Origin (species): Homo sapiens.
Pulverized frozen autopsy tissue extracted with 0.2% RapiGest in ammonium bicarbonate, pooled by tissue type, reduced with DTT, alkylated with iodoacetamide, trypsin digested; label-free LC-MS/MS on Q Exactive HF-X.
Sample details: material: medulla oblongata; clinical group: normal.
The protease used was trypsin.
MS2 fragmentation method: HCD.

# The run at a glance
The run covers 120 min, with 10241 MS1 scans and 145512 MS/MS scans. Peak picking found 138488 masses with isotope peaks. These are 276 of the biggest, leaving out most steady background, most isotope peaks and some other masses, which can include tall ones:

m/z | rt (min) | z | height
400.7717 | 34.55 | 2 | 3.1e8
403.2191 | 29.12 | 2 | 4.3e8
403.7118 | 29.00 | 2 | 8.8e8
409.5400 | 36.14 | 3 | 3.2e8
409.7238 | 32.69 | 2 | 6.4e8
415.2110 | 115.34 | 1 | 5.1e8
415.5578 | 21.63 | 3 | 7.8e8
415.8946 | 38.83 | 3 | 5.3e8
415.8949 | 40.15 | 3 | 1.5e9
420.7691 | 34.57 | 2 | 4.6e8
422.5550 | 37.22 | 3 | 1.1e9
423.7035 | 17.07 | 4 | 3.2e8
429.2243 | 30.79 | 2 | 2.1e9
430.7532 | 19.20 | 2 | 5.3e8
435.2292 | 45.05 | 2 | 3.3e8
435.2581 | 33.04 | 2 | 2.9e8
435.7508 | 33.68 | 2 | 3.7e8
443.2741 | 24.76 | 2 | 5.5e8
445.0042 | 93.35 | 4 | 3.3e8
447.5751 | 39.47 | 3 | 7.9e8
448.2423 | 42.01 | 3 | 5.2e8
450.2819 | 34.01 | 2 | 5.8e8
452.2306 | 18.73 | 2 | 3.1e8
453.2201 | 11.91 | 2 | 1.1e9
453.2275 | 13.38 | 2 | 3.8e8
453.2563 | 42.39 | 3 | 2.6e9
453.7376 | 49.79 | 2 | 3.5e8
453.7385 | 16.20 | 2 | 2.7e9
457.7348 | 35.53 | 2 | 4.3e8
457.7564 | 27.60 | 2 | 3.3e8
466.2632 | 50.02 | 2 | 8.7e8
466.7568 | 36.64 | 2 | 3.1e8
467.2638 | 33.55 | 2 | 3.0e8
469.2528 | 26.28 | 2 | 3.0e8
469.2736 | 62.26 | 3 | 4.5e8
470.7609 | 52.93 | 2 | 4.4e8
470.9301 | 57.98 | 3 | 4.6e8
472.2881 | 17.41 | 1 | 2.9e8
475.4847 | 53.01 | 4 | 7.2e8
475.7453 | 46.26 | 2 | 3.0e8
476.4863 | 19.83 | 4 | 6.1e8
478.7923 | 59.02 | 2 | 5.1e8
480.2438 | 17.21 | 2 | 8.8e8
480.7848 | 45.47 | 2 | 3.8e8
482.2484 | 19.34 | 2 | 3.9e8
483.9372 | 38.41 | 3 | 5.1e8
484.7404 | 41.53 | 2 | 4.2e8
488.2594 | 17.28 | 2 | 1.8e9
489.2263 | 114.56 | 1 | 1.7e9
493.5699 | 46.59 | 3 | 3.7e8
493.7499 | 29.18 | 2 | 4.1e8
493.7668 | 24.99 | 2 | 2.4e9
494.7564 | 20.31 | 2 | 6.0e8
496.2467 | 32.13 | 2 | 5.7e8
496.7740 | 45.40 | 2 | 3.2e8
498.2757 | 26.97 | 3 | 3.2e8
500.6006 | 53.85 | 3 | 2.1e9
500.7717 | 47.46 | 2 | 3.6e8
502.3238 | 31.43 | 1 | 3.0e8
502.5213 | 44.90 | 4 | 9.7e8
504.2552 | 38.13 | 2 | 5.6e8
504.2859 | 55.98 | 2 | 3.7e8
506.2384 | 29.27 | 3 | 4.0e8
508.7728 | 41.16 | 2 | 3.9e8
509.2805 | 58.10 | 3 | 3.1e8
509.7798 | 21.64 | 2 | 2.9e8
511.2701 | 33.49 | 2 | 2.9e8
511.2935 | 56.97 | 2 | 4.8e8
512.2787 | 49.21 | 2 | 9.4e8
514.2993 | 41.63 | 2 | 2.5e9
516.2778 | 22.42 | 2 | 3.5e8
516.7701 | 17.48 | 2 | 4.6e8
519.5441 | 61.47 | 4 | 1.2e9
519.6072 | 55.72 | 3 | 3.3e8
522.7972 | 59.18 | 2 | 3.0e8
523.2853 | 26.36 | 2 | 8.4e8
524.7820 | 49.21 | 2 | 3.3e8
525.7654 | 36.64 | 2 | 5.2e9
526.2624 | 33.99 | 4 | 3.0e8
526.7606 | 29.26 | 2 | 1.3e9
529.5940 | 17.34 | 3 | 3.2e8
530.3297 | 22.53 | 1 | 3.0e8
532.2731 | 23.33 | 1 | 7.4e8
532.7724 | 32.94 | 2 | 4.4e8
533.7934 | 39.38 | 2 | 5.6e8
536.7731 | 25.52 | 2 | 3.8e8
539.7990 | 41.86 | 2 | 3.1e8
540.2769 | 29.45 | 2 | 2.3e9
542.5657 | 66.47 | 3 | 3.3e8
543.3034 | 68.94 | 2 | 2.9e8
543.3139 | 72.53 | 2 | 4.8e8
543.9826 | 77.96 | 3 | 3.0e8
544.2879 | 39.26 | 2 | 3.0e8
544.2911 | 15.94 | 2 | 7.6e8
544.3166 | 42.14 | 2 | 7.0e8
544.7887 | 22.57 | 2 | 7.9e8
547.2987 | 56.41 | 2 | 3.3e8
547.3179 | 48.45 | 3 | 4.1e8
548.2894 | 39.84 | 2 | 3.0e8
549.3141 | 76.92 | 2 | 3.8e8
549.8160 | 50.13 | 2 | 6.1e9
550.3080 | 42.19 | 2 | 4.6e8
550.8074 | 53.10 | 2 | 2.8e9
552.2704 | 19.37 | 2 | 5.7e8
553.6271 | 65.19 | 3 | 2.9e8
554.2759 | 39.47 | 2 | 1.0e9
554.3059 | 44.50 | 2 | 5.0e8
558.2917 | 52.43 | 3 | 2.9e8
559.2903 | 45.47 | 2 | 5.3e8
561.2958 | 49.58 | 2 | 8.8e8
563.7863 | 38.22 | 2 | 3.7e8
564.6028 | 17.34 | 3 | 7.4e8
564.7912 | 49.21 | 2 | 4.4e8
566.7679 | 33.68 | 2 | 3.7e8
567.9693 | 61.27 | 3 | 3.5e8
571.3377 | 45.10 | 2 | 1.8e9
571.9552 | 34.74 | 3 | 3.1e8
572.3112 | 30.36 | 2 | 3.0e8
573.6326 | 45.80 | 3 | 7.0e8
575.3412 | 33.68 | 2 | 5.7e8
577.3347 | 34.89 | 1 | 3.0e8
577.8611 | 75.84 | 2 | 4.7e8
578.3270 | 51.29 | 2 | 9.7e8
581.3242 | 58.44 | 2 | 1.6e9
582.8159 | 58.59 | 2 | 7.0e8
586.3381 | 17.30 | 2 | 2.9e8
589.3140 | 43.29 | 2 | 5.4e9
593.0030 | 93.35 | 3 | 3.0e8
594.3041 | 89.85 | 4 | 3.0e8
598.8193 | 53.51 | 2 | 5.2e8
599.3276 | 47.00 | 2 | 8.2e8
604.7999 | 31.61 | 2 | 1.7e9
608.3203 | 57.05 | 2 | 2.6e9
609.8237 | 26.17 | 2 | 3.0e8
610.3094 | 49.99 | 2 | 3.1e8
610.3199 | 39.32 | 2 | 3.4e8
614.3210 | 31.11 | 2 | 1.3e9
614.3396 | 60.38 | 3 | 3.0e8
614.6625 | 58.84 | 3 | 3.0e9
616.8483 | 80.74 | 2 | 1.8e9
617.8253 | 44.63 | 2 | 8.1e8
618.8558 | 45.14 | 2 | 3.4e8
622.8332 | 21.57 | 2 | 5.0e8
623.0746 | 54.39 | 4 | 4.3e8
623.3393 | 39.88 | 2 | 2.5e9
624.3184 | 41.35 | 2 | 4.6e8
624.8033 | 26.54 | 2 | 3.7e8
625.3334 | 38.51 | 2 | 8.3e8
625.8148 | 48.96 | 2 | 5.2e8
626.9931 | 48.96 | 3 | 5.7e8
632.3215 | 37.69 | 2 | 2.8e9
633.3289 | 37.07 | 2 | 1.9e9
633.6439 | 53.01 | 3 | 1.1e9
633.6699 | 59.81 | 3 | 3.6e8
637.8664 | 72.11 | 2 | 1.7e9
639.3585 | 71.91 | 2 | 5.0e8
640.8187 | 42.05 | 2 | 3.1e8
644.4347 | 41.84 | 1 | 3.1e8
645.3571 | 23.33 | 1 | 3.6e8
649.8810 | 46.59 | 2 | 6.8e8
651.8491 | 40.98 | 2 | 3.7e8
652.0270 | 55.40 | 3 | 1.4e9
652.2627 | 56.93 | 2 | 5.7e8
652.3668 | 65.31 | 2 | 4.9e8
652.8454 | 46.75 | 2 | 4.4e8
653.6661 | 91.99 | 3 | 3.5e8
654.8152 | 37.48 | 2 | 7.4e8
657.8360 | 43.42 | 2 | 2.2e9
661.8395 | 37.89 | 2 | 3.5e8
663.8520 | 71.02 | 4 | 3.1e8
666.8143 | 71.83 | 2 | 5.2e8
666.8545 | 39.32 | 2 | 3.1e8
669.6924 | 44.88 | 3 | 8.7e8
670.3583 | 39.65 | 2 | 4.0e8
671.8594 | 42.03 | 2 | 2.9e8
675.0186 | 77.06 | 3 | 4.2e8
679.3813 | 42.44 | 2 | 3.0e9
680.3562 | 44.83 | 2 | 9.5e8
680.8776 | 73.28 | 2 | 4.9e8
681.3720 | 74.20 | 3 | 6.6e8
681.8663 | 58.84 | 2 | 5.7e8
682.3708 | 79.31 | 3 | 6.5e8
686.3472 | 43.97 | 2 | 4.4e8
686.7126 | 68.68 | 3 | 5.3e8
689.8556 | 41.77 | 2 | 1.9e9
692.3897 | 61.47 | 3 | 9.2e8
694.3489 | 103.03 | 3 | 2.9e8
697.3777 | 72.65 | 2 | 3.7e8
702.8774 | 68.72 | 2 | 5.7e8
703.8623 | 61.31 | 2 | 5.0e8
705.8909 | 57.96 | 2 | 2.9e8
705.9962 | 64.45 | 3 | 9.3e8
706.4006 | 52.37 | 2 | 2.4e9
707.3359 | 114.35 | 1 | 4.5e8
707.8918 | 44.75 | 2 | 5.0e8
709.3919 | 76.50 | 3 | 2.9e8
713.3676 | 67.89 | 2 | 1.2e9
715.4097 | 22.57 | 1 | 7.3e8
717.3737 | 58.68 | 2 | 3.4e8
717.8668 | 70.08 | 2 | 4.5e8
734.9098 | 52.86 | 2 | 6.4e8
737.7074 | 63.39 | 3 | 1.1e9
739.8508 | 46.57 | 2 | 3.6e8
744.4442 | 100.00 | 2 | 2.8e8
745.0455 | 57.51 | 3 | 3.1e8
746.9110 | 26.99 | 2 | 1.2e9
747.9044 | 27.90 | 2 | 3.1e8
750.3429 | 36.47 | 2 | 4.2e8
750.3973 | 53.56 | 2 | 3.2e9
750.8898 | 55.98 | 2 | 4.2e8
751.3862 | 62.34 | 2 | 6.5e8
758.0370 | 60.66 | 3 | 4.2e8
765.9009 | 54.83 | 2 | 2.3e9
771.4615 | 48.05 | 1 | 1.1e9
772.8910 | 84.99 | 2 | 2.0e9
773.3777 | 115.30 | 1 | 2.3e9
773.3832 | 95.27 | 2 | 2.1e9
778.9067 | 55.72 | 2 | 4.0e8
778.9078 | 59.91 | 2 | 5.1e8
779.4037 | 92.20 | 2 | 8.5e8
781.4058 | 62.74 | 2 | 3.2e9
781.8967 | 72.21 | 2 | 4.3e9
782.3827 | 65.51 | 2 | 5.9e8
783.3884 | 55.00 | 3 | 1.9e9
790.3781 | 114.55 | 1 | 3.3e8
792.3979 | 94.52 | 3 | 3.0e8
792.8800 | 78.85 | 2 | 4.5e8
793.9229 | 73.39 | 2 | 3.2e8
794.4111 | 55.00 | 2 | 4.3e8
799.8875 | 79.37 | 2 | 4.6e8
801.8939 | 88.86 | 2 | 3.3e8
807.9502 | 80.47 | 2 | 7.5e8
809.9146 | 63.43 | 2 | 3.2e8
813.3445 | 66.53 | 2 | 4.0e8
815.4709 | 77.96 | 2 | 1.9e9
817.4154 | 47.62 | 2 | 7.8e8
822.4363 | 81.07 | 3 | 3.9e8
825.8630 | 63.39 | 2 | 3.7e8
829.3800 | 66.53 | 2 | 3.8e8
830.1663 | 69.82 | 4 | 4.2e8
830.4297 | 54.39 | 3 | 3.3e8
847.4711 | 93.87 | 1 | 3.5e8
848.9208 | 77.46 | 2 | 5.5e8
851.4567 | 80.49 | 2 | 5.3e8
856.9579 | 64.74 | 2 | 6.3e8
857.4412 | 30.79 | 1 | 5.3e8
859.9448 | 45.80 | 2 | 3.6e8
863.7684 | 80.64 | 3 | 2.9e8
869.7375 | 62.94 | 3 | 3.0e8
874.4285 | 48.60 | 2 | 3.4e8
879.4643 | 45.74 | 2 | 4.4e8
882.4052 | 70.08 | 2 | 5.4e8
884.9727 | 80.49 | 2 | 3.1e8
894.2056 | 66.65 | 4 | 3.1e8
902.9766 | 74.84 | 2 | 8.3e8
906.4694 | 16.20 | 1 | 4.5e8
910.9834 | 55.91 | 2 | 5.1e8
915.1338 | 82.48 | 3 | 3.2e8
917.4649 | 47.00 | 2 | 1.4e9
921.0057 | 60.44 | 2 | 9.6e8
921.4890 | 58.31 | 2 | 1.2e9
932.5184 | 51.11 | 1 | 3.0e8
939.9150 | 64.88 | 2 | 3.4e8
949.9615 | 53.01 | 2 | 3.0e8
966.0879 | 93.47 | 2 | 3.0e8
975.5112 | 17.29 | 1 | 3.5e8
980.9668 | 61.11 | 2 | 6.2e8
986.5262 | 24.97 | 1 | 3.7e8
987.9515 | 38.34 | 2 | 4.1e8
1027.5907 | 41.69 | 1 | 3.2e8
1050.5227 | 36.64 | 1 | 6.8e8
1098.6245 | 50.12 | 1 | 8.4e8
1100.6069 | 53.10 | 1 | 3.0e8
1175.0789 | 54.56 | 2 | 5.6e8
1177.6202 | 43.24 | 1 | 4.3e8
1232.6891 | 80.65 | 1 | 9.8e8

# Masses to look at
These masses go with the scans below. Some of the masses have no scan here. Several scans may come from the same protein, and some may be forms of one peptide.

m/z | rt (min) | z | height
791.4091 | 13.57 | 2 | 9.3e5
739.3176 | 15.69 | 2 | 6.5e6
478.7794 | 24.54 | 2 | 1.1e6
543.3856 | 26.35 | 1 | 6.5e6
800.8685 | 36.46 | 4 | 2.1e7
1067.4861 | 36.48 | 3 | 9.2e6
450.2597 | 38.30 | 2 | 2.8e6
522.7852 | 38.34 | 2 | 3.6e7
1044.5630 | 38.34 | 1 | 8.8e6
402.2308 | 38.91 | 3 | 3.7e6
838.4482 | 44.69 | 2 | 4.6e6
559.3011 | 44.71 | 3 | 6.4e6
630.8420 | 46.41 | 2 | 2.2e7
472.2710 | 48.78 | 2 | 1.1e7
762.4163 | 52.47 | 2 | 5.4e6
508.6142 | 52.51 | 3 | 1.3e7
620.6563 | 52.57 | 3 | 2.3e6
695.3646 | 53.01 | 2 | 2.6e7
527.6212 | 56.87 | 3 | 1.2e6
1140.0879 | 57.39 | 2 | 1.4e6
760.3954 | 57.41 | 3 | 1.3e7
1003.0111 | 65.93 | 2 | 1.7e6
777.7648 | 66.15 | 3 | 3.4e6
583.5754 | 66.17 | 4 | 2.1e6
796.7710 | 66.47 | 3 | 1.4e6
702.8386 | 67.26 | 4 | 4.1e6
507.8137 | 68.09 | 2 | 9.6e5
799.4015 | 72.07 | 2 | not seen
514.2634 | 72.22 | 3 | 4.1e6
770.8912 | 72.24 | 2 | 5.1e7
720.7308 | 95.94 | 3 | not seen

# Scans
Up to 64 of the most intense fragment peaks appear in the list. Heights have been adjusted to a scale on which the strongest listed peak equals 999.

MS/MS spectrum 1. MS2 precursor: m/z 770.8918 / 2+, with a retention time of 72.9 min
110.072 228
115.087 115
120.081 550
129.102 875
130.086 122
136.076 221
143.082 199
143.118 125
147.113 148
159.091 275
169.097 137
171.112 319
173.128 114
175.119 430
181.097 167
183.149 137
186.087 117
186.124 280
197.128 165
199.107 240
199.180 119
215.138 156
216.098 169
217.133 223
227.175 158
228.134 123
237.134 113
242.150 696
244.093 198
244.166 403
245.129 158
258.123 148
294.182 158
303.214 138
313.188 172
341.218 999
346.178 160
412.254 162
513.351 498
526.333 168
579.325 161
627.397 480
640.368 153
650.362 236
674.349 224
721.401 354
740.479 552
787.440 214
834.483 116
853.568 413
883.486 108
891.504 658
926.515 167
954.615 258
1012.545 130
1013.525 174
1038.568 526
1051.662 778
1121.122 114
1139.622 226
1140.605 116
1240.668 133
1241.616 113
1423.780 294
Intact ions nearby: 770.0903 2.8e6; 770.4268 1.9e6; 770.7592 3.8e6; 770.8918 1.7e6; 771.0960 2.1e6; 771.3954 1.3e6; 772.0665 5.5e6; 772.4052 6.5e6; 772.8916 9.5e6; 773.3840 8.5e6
Candidate sequences:
1. ANDTTFGLAAGVFTR, 99%
Peak annotations: 242.150 internal-GLA | 891.504 y9 | 120.081 imm(F) | 1038.568 y10 | 175.119 y1 | 721.401 y7 | 650.362 y6 | 1139.622 y11 | 313.188 internal-GLAA | 579.325 y5 | 1240.668 y12 | 228.134 internal-AGV | 186.087 b2 | 834.483 y8

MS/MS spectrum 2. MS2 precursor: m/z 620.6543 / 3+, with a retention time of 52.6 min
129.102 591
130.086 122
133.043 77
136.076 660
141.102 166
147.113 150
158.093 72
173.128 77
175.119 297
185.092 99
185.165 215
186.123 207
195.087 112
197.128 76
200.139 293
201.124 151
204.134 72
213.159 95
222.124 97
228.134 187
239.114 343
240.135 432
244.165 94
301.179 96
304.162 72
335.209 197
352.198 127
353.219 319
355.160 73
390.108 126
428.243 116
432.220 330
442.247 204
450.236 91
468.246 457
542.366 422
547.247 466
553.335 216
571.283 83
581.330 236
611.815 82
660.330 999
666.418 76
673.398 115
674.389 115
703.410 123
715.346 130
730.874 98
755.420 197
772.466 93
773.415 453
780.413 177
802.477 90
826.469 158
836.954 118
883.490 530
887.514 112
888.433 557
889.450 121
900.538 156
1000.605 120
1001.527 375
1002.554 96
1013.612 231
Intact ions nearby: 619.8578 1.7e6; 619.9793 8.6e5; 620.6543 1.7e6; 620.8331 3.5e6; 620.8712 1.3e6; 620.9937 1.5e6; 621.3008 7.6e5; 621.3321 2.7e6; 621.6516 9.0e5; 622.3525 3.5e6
Candidate sequences:
1. VLC[+57.0215]GGDIYVPEDPK[+57.0215]LK, 40%
Peak annotations: 136.076 imm(Y) | 129.102 y1-H2O | 883.490 y7 | 542.366 y4 | 185.165 a2 | 442.247 y7^2+ | 147.113 y1 | 715.346 b7 | 130.086 y1-NH3 | 213.159 b2 | 133.043 imm(C(cam))

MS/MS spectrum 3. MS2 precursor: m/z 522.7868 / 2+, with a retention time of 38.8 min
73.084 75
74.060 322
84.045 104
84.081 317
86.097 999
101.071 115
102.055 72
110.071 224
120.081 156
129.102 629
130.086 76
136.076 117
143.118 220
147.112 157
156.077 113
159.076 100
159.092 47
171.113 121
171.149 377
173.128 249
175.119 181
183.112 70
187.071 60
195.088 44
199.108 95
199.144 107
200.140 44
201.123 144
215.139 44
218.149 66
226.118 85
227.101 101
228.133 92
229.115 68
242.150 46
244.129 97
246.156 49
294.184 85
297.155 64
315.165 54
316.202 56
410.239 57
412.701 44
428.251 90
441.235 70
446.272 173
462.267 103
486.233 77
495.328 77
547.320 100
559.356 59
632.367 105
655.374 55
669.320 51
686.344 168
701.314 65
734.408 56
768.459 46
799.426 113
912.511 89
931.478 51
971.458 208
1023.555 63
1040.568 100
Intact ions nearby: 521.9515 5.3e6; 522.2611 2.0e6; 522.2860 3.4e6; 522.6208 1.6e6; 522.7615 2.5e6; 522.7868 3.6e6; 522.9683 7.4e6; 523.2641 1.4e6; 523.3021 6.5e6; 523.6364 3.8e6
Candidate sequences:
1. LDEQLSIAR, 85%
Peak annotations: 86.097 imm(L/I) | 175.119 y1 | 446.272 y4 | 686.344 b6 | 201.123 a2 | 101.071 imm(Q) | 799.426 b7 | 84.045 imm(E-H2O) | 102.055 imm(E) | 229.115 b2 | 559.356 y5 | 669.320 b6-NH3 | 931.478 y8 | 246.156 y2

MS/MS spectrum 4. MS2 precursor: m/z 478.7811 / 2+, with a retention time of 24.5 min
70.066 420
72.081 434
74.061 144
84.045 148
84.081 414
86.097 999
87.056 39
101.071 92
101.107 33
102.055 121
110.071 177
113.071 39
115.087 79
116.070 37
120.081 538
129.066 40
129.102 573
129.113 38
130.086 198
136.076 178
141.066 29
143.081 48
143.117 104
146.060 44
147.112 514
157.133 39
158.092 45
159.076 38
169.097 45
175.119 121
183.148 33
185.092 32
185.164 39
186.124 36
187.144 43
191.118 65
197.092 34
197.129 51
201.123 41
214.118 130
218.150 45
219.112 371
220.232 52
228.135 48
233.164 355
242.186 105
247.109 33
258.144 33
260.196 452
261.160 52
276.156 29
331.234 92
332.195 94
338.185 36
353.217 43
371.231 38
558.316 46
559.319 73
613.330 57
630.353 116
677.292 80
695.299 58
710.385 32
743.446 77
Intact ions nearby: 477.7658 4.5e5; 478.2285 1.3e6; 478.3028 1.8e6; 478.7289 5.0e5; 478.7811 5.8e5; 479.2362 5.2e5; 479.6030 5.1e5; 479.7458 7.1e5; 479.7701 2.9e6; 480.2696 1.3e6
Candidate sequences:
1. VNLAVQNAK, 99%
Peak annotations: 86.097 imm(L/I) | 129.102 y1-H2O | 147.112 y1 | 72.081 imm(V) | 84.081 imm(K-NH3) | 130.086 y1-NH3 | 84.045 imm(Q-NH3) | 214.118 b2 | 630.353 y6 | 332.195 y3 | 101.071 imm(Q) | 743.446 y7 | 559.319 y5 | 613.330 y6-NH3 | 218.150 y2 | 201.123 y2-NH3 | 87.056 imm(N) | 186.124 a2 | 197.092 b2-NH3 | 101.107 imm(K)

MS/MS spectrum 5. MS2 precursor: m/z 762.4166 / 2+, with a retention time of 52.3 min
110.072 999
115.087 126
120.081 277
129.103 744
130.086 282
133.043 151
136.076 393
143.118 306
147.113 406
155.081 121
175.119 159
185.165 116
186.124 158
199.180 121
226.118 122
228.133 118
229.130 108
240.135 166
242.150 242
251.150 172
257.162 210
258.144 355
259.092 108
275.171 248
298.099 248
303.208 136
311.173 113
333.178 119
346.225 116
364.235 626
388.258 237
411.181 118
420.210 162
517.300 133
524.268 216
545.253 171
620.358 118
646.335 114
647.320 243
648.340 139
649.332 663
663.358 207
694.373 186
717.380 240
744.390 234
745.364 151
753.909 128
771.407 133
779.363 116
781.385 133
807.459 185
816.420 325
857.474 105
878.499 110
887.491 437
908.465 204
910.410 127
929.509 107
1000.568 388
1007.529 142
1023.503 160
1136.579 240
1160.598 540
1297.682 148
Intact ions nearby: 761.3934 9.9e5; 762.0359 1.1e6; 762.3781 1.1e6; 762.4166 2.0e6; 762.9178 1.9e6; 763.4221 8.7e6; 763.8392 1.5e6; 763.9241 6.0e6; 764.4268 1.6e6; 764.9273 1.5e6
Candidate sequences:
1. ILHC[+57.0215]LGLAEEIQK, 99%
Peak annotations: 110.072 imm(H) | 129.103 y1-H2O | 649.332 y11^2+ | 364.235 b3 | 1160.598 y10 | 887.491 y8 | 147.113 y1 | 1000.568 y9 | 258.144 y2-NH3 | 130.086 y1-NH3 | 298.099 internal-HC[+57.0215] | 275.171 y2 | 242.150 internal-IQ | 717.380 y6 | 1136.579 b10 | 388.258 y3 | 524.268 b4 | 257.162 y2-H2O | 694.373 b6 | 807.459 b7 | 251.150 internal-LH | 133.043 imm(C(cam)) | 1297.682 y11 | 1007.529 b9 | 517.300 y4 | 753.909 precursor-NH3^2+ | 199.180 a2 | 411.181 internal-LHC[+57.0215] | 346.225 b3-H2O | 646.335 y5 | 878.499 b8 | 259.092 internal-EE

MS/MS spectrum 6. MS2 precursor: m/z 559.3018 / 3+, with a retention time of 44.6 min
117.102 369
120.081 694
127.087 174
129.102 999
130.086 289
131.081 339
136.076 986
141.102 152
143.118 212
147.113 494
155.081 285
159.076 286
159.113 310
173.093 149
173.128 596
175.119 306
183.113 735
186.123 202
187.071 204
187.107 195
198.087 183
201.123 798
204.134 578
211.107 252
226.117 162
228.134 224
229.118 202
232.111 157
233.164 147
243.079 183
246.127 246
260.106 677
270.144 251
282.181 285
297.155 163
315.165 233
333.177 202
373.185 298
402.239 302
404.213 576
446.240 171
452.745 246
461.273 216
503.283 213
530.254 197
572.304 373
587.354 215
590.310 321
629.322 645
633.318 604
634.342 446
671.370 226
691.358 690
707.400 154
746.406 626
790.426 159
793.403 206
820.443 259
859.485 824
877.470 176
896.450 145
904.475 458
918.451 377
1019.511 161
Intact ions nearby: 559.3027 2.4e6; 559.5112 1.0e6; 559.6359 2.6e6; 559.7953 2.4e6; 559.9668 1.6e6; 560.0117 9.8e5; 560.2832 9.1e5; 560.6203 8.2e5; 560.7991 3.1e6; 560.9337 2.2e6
Candidate sequences: unassigned

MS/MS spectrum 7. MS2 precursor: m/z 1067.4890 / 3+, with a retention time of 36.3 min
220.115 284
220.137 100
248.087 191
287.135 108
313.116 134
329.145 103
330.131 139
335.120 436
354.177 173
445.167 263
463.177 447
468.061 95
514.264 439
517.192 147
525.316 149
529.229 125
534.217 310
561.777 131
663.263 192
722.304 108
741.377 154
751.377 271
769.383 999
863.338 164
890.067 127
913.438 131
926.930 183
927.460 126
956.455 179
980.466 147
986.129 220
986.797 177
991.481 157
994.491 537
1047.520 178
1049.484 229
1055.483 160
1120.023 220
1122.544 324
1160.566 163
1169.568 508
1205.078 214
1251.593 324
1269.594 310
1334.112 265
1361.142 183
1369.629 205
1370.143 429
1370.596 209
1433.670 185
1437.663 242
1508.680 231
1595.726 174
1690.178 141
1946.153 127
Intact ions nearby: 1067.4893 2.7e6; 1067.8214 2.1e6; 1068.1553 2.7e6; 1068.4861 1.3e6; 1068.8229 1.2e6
Candidate sequences:
1. EDLRPSAPQQEGEASKEKEEVAEEAQSGGD, 99%
Peak annotations: 769.383 b7 | 994.491 b9 | 1169.568 b21^2+ | 463.177 y5 | 514.264 b4 | 335.120 y4 | 1122.544 b10 | 1251.593 b11 | 534.217 y6 | 1269.594 b23^2+ | 751.377 b7-H2O | 1334.112 b24^2+ | 445.167 y5-H2O | 1437.663 b13 | 1508.680 b14 | 986.129 y28^3+ | 1120.023 b20^2+ | 1205.078 b22^2+ | 1369.629 b25^2+ | 663.263 y7 | 248.087 y3 | 1433.670 b26^2+ | 926.930 b17^2+ | 1361.142 b25-NH3^2+ | 1595.726 b15 | 354.177 internal-PQQ | 863.338 y9 | 1160.566 b21-H2O^2+ | 517.192 y6-NH3 | 330.131 internal-AEE | 561.777 b10^2+ | 287.135 internal-AQS | 329.145 internal-EAQ

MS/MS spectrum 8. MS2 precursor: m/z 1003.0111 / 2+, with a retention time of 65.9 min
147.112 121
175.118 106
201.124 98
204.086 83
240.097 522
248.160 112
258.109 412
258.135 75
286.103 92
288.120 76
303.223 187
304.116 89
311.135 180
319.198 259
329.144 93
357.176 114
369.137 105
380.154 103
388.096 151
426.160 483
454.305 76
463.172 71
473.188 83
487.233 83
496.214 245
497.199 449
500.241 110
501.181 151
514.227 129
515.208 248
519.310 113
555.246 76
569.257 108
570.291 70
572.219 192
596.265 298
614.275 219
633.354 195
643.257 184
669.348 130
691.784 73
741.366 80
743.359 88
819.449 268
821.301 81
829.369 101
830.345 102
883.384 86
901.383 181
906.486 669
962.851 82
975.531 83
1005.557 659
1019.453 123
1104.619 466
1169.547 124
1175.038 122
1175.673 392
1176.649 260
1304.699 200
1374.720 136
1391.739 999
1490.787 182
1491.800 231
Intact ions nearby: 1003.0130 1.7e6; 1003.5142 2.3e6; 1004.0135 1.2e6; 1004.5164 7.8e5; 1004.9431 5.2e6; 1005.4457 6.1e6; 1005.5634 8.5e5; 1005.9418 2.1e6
Candidate sequences:
1. EQAN[+0.9840]AVSEAVVSSVNTVATK, 98%
Peak annotations: 1391.739 y14 | 906.486 y9 | 1005.557 y10 | 240.097 b2-H2O | 426.160 b4-H2O | 1104.619 y11 | 497.199 b5-H2O | 258.109 b2 | 1175.673 y12 | 596.265 b6-H2O | 819.449 y8 | 319.198 y3 | 515.208 b5 | 1491.800 y15 isotope | 614.275 b6 | 1304.699 y13 | 633.354 y6 | 1490.787 y15 | 901.383 b9 | 311.135 b3-H2O | 1374.720 y14-NH3 | 1169.547 b12-NH3 | 147.112 y1 | 357.176 internal-AN[+0.9840]AV | 519.310 y5 | 248.160 y2 | 830.345 b8 | 201.124 internal-TV | 329.144 b3 | 883.384 b9-H2O | 288.120 internal-SEA

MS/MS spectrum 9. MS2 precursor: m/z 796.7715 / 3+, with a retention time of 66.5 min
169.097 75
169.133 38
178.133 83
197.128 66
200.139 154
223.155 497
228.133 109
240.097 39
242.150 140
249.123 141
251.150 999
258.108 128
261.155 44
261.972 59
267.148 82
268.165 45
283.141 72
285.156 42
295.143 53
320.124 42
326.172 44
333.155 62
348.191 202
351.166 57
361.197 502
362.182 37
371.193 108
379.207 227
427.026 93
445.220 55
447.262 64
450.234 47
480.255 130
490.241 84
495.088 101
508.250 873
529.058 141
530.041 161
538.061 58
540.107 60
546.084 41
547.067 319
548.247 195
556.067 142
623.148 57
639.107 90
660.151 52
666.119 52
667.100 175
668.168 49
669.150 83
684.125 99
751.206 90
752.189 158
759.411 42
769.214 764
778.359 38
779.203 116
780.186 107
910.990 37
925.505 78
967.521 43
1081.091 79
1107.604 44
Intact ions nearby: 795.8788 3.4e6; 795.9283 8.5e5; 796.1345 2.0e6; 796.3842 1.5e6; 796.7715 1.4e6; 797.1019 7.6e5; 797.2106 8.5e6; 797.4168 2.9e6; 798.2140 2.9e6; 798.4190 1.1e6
Candidate sequences: no peptide assigned

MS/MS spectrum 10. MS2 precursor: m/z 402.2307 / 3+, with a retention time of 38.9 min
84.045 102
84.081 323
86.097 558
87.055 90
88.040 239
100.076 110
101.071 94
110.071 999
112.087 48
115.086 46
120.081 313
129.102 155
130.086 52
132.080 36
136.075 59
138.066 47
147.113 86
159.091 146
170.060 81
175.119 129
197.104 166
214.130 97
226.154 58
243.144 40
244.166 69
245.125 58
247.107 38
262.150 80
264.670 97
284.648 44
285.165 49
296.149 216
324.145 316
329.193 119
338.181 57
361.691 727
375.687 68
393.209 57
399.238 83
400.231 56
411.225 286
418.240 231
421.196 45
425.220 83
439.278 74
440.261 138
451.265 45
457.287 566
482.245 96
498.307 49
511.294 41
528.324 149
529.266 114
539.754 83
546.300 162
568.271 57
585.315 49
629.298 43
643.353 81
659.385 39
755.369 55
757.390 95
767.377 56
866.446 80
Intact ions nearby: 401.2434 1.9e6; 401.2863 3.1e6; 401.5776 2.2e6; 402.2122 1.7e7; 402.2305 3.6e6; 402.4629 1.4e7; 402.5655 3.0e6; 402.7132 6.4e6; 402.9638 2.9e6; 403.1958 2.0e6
Candidate sequences:
1. NKVFGLQGVSR, 99%
Peak annotations: 86.097 imm(L/I) | 84.081 imm(K-NH3) | 120.081 imm(F) | 418.240 y4 | 546.300 b5 | 175.119 y1 | 529.266 y5-NH3 | 84.045 imm(Q-NH3) | 101.071 imm(Q) | 87.055 a1 | 262.150 y2 | 245.125 y2-NH3 | 400.231 y4-H2O | 112.087 imm(R-NH3) | 243.144 b2 | 659.385 b6

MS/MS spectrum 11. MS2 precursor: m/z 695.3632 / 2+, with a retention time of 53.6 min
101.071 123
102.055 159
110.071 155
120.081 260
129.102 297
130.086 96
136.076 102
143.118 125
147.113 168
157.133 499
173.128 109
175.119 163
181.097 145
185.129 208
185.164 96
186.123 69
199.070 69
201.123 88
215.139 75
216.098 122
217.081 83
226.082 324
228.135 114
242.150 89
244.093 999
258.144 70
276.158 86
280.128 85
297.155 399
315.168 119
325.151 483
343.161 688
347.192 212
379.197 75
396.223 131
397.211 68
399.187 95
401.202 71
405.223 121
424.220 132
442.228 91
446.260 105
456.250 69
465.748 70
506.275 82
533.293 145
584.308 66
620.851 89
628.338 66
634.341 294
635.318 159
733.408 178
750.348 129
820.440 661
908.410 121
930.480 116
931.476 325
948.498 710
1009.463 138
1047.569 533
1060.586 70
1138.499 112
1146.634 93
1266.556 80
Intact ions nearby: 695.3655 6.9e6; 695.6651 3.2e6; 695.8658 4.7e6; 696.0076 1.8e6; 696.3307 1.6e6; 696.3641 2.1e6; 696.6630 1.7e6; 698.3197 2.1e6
Candidate sequences:
1. ENVVQSVTSVAEK, 99%
Peak annotations: 244.093 b2 | 948.498 y9 | 343.161 b3 | 820.440 y8 | 1047.569 y10 | 325.151 b3-H2O | 931.476 y9-NH3 | 226.082 b2-H2O | 129.102 y1-H2O | 634.341 y6 | 347.192 y3 | 733.408 y7 | 147.113 y1 | 102.055 a1 | 533.293 y5 | 424.220 b4-H2O | 101.071 imm(Q) | 216.098 a2 | 315.168 a3 | 930.480 y9-H2O | 228.135 internal-VQ | 173.128 internal-VT-CO | 446.260 y4 | 130.086 y1-NH3 | 1146.634 y11 | 442.228 b4 | 201.123 internal-VT | 276.158 y2 | 465.748 y9-H2O^2+ | 258.144 y2-H2O

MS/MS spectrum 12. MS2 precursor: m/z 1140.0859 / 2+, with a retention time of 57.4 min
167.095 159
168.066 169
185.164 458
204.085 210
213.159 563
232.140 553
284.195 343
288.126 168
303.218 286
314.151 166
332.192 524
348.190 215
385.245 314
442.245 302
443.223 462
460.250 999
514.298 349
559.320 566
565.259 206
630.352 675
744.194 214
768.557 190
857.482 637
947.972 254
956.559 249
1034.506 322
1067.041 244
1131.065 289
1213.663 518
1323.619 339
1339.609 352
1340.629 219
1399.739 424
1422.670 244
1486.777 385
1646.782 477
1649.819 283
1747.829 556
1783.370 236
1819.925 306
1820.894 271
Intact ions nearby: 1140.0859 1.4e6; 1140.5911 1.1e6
Against scan 4, the neutral mass is about 1322.61 Da heavier. Shared peaks include scan 4's y3, y5 and y6.
Candidate sequences:
1. VIATFTC[+57.0215]SGEKEVNLAVQNAK, 99%
Peak annotations: 460.250 y4 | 630.352 y6 | 857.482 y8 | 559.320 y5 | 213.159 b2 | 332.192 y3 | 443.223 y4-NH3 | 185.164 a2 | 1399.739 y13 | 1486.777 y14 | 514.298 b5-H2O | 284.195 b3 | 1323.619 b12 | 385.245 b4 | 1819.925 b17 | 1131.065 precursor-H2O^2+ | 1649.819 b15 | 947.972 y17^2+ | 956.559 y9 | 1422.670 b13 | 1067.041 b20^2+

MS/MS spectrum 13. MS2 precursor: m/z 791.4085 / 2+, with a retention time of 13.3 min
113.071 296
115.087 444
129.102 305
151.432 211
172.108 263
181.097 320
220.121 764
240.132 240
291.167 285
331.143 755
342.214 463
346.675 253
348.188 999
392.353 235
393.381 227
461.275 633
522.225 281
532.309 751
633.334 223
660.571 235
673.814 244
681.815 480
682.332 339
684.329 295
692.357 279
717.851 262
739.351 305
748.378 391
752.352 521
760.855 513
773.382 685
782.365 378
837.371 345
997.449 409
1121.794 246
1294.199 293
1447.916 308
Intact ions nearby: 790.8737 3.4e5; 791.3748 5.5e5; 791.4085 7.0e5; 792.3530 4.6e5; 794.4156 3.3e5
Candidate sequences:
1. ALLYAMGC[+57.0215]IQSIGGK, 55%
Peak annotations: 532.309 b5 | 461.275 b4 | 129.102 y1-H2O

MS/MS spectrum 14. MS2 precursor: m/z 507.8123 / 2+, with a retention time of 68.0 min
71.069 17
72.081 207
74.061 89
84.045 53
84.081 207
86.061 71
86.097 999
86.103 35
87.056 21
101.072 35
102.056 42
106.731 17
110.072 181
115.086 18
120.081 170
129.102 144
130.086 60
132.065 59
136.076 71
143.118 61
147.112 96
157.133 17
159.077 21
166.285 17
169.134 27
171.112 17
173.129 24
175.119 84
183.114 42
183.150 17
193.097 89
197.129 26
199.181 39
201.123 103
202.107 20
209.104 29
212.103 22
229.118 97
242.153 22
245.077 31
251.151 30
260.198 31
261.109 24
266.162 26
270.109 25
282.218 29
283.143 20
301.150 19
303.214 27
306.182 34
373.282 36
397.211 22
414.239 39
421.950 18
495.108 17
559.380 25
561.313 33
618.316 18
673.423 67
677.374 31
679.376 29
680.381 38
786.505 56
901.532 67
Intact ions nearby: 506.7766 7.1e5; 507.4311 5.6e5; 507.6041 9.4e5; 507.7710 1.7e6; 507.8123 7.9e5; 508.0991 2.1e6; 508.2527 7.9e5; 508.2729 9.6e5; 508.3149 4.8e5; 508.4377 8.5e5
Candidate sequences:
1. LDLNSVLLK, 99%
Peak annotations: 86.097 imm(L/I) | 84.081 imm(K-NH3) | 72.081 imm(V) | 129.102 y1-H2O | 201.123 a2 | 229.118 b2 | 147.112 y1 | 673.423 y6 | 901.532 y8 | 130.086 y1-NH3 | 786.505 y7 | 373.282 y3 | 260.198 y2 | 559.380 y5 | 87.056 imm(N) | 301.150 internal-NSV

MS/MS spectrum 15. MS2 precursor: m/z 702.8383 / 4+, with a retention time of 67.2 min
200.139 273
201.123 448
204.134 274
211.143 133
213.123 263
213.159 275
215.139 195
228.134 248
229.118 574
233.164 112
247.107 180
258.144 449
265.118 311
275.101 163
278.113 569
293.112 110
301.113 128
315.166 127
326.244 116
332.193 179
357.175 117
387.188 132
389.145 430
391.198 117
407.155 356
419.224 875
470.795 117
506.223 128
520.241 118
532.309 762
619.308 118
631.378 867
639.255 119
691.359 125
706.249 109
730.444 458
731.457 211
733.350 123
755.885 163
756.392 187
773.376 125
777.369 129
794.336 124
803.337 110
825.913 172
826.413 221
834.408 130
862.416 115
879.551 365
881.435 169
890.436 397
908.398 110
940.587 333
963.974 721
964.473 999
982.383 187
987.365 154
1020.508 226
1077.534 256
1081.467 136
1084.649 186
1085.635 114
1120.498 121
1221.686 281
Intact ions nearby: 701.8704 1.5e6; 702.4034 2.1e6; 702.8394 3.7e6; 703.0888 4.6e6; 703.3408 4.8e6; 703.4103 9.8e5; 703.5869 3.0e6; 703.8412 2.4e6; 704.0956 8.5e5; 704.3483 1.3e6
Candidate sequences: no reliable match

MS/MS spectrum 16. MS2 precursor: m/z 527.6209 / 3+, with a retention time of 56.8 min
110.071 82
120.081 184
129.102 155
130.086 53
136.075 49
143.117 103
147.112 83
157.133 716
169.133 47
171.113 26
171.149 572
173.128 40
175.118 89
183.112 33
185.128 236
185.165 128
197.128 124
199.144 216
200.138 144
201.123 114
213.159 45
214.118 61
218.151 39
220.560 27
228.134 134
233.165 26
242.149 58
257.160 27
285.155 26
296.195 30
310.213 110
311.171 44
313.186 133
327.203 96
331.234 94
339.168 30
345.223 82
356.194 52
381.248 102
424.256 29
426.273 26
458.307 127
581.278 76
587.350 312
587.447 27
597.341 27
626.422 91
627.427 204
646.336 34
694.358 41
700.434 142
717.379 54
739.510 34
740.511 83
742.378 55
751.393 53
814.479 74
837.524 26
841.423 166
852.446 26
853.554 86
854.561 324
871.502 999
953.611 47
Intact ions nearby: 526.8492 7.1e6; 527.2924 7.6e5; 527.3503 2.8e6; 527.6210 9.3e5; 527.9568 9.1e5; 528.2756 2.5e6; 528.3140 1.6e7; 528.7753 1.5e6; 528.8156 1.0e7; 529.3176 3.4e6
Candidate sequences:
1. [+57.0215]-ILHC[+57.0215]LGLAEEIQK, 30%
2. ILH[+57.0215]C[+57.0215]LGLAEEIQK, 5%
The site of the modification is ambiguous.
Peak annotations (first sequence): 129.102 y1-H2O | 143.117 a1 | 147.112 y1 | 110.071 imm(H) | 581.278 b4 | 717.379 y6 | 130.086 y1-NH3 | 751.393 b6 | 694.358 b5 | 646.336 y5 | 257.160 y2-H2O | 171.113 b1

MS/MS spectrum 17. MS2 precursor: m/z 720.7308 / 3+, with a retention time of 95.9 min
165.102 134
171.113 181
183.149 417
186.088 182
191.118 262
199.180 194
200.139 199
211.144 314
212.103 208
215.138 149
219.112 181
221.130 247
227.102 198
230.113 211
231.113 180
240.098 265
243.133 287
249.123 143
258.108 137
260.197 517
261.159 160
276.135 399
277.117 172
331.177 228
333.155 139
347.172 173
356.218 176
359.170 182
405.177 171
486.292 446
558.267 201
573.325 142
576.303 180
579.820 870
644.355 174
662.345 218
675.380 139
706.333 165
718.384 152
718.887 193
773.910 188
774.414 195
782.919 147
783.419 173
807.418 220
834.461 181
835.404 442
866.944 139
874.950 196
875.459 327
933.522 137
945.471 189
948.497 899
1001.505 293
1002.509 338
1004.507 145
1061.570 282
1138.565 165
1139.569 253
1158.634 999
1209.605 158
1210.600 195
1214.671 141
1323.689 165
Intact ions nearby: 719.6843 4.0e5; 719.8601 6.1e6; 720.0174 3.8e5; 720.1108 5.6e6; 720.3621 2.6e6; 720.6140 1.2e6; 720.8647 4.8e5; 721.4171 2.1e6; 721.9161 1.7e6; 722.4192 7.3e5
Candidate sequences: no reliable match

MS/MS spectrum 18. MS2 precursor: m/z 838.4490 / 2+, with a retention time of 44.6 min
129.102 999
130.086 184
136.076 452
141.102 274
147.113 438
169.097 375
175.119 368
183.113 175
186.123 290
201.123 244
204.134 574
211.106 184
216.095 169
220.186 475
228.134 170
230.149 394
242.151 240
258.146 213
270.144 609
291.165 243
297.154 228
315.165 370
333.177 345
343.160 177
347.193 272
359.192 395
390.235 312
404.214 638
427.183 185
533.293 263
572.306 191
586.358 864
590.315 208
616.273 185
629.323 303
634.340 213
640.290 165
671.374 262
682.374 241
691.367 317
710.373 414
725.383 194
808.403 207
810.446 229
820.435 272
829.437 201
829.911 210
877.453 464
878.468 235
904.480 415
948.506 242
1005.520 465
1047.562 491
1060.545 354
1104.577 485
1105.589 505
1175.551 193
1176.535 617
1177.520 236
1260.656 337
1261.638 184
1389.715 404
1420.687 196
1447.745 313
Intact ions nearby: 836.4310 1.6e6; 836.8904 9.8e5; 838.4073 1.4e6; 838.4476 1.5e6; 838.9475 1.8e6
Candidate sequences:
1. TKENVVQSVTSVAE[+57.0215]K, 75%
Peak annotations: 129.102 y1-H2O | 404.214 y3 | 1105.589 y10 isotope | 1104.577 y10 | 1005.520 y9 | 877.453 y8 | 147.113 y1 | 359.192 b3 | 230.149 b2 | 315.165 y2-H2O | 333.177 y2 | 691.367 y6 | 671.374 b6 | 258.146 internal-SVA | 590.315 y5 | 829.437 precursor-H2O^2+ | 572.306 b5 | 130.086 y1-NH3 | 343.160 internal-ENV

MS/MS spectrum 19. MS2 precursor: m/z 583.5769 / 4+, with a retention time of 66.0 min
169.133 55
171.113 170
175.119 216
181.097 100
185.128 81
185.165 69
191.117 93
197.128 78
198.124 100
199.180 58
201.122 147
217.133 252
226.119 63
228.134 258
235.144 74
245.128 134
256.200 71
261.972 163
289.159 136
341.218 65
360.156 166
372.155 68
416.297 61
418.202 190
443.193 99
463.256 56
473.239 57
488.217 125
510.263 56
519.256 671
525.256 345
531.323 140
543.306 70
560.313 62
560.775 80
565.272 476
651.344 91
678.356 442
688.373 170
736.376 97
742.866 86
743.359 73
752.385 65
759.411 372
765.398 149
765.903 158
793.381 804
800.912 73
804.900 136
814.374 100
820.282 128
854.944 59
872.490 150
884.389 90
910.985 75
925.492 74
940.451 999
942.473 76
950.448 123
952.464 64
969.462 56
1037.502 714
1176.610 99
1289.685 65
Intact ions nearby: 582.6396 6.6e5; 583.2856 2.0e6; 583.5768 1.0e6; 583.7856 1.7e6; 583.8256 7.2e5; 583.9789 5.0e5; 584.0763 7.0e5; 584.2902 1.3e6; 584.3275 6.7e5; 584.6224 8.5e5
Candidate sequences:
1. GLGAVILVHAENGDLIAQEQKR, 90%
Peak annotations: 759.411 y6 | 228.134 b3 | 175.119 y1 | 688.373 y5 | 171.113 b2 | 872.490 y7 | 804.900 y14^2+ | 736.376 y13^2+ | 910.985 y16^2+ | 560.313 y4

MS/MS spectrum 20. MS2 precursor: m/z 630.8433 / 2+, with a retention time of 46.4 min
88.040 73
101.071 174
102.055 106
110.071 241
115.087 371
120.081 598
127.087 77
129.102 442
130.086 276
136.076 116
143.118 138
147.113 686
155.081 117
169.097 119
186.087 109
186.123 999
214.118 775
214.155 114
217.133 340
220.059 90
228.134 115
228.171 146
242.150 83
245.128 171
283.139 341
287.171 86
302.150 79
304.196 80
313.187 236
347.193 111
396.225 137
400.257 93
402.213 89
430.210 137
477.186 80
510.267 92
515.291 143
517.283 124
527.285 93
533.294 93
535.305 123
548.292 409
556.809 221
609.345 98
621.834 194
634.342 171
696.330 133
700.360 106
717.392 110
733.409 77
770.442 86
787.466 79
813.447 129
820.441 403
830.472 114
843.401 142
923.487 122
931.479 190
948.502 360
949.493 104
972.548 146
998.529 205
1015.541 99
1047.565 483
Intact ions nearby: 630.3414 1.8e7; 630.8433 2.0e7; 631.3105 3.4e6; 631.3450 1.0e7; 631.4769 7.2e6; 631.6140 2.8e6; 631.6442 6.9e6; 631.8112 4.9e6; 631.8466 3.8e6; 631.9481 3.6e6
Relative to scan 11, the neutral mass is about 129.04 Da lighter. Recurring here: scan 11's y1, y3, y5, y6, y7, y8, y9 and y10. Shifted by that mass: scan 11's b3 to 214.118 (b2 here), b4 to 313.187 (b3 here).
Candidate sequences:
1. NVVQSVTSVAEK, 99%
Peak annotations: 186.123 a2 | 214.118 b2 | 147.113 y1 | 1047.565 y10 | 129.102 y1-H2O | 820.441 y8 | 948.502 y9 | 130.086 y1-NH3 | 313.187 b3 | 621.834 precursor-H2O^2+ | 931.479 y9-NH3 | 101.071 imm(Q) | 634.342 y6 | 228.134 internal-VQ | 347.193 y3 | 102.055 imm(E) | 533.294 y5 | 510.267 b5-H2O | 402.213 y8-NH3^2+ | 733.409 y7

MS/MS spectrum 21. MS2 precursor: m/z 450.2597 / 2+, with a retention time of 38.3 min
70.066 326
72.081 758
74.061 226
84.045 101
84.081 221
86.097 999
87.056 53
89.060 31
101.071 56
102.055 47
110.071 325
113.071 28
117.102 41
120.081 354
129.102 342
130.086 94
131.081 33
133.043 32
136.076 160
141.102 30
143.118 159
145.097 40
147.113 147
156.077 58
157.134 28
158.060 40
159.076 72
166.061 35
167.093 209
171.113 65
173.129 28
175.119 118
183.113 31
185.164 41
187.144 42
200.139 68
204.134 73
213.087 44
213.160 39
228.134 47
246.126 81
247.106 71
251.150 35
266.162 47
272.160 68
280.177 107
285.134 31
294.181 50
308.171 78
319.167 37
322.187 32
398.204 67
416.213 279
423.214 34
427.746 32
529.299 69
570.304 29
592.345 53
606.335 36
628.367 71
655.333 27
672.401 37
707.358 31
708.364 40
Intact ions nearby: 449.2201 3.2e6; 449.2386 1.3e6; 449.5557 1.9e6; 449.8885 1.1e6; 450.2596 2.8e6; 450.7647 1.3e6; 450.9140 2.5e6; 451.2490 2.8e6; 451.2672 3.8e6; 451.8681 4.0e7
Candidate sequences: none found

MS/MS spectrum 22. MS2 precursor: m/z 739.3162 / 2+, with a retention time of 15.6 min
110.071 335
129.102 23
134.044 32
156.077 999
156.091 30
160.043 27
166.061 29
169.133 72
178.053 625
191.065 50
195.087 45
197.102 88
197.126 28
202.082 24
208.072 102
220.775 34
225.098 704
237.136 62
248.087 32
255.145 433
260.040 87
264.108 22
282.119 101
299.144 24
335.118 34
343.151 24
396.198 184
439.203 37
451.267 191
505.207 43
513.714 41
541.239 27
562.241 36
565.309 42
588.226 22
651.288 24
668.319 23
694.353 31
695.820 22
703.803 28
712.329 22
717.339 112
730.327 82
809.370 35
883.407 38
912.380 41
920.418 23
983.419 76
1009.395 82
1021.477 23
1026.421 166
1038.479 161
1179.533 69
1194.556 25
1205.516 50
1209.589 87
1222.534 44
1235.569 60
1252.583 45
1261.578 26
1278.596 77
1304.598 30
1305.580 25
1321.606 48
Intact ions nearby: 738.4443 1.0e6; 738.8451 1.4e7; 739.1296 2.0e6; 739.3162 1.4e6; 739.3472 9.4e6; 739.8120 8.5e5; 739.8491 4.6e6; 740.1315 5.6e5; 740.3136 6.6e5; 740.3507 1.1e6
Candidate sequences:
1. EKEEVAEEAQSGGD, 90%
Peak annotations: 730.327 precursor-H2O^2+ | 191.065 y2 | 335.118 y4 | 248.087 y3 | 134.044 y1 | 668.319 b6-H2O

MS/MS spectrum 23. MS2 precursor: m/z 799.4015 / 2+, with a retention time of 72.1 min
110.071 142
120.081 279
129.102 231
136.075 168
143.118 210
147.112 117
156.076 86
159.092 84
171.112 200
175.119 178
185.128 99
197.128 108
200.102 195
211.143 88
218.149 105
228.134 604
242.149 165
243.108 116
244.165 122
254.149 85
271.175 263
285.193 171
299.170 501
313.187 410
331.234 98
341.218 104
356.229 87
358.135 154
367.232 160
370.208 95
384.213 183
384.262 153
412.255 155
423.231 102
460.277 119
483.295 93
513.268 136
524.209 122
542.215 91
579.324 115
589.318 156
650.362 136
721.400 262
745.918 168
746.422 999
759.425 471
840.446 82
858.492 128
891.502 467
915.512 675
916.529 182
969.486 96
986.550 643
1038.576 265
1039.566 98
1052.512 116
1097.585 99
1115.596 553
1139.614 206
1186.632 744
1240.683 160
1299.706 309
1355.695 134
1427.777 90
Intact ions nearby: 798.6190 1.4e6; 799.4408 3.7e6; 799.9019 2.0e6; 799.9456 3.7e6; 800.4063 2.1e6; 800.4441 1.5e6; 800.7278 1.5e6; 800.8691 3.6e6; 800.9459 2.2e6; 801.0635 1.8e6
Against scan 1, this peptide measures about 57.02 Da heavier. Shared peaks include scan 1's y1, y5, y6, y7, y9, y10 and y11. Shifted by that mass: scan 1's b2 to 243.108.
Candidate sequences:
1. [+57.0215]-ANDTTFGLAAGVFTR, 70%
Peak annotations: 891.502 y9 | 120.081 imm(F) | 1038.576 y10 | 721.400 y7 | 1139.614 y11 | 175.119 y1 | 358.135 b3 | 650.362 y6 | 1355.695 y13 | 243.108 b2 | 579.324 y5 | 423.231 y3 | 542.215 b5-H2O

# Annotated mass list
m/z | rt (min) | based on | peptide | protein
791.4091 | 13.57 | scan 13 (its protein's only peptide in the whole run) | ALLYAMGC[+57.0215]IQSIGGK (uncertain) | FAM78A, if the peptide is right (rests on one peptide)
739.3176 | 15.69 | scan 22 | EKEEVAEEAQSGGD | SNCG
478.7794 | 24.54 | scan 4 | VNLAVQNAK | ALDH9A1
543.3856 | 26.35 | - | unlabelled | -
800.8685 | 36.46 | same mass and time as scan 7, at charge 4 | EDLRPSAPQQEGEASKEKEEVAEEAQSGGD | SNCG
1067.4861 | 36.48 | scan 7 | EDLRPSAPQQEGEASKEKEEVAEEAQSGGD | SNCG
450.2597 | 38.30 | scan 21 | unlabelled | -
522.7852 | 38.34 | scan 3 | LDEQLSIAR | CPPED1
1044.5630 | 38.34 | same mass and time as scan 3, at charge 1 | LDEQLSIAR | CPPED1
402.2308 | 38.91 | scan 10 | NKVFGLQGVSR | CRMP1
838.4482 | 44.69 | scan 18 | TKENVVQSVTSVAE[+57.0215]K (uncertain) | SNCG, if the peptide is right
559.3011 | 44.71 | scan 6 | unlabelled | -
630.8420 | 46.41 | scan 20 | NVVQSVTSVAEK | SNCG
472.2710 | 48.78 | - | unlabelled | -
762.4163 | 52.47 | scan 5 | ILHC[+57.0215]LGLAEEIQK | BLVRA
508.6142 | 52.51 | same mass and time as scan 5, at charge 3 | ILHC[+57.0215]LGLAEEIQK | BLVRA
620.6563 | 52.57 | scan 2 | VLC[+57.0215]GGDIYVPEDPK[+57.0215]LK (only a guess) | ALDH9A1, if the peptide is right
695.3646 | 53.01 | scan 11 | ENVVQSVTSVAEK | SNCG
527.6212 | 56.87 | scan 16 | [+57.0215]-ILHC[+57.0215]LGLAEEIQK (only a guess) | BLVRA, if the peptide is right
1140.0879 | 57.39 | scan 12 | VIATFTC[+57.0215]SGEKEVNLAVQNAK | ALDH9A1
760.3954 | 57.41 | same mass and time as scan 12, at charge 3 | VIATFTC[+57.0215]SGEKEVNLAVQNAK | ALDH9A1
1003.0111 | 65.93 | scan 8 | EQAN[+0.9840]AVSEAVVSSVNTVATK | SNCG
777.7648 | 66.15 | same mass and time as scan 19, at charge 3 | GLGAVILVHAENGDLIAQEQKR | CRMP1
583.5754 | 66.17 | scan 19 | GLGAVILVHAENGDLIAQEQKR | CRMP1
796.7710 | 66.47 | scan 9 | unlabelled | -
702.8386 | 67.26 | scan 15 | unlabelled | -
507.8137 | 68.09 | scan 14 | LDLNSVLLK | RNASET2
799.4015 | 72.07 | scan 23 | [+57.0215]-ANDTTFGLAAGVFTR (uncertain) | ALDH9A1, if the peptide is right
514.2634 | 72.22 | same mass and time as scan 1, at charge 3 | ANDTTFGLAAGVFTR | ALDH9A1
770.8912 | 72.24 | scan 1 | ANDTTFGLAAGVFTR | ALDH9A1
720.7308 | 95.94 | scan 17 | unlabelled | -

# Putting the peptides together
- Scans 1, 4 and 12: 3 peptides of 4-trimethylaminobutyraldehyde dehydrogenase (ALDH9A1, P49189). These scans cover residues 39-59 and 412-426 of its 494 residues. Scans 2 and 23 may belong here too.
- Scans 7, 8, 11, 20 and 22: 5 peptides of Gamma-synuclein (SNCG, O76070). These scans cover residues 46-58, 61-80 and 98-127 of its 127 residues. Scan 18 may belong here too.
- Scans 10 and 19: 2 peptides of Dihydropyrimidinase-related protein 1 (CRMP1, Q14194). These scans cover residues 190-211 and 486-496 of its 572 residues.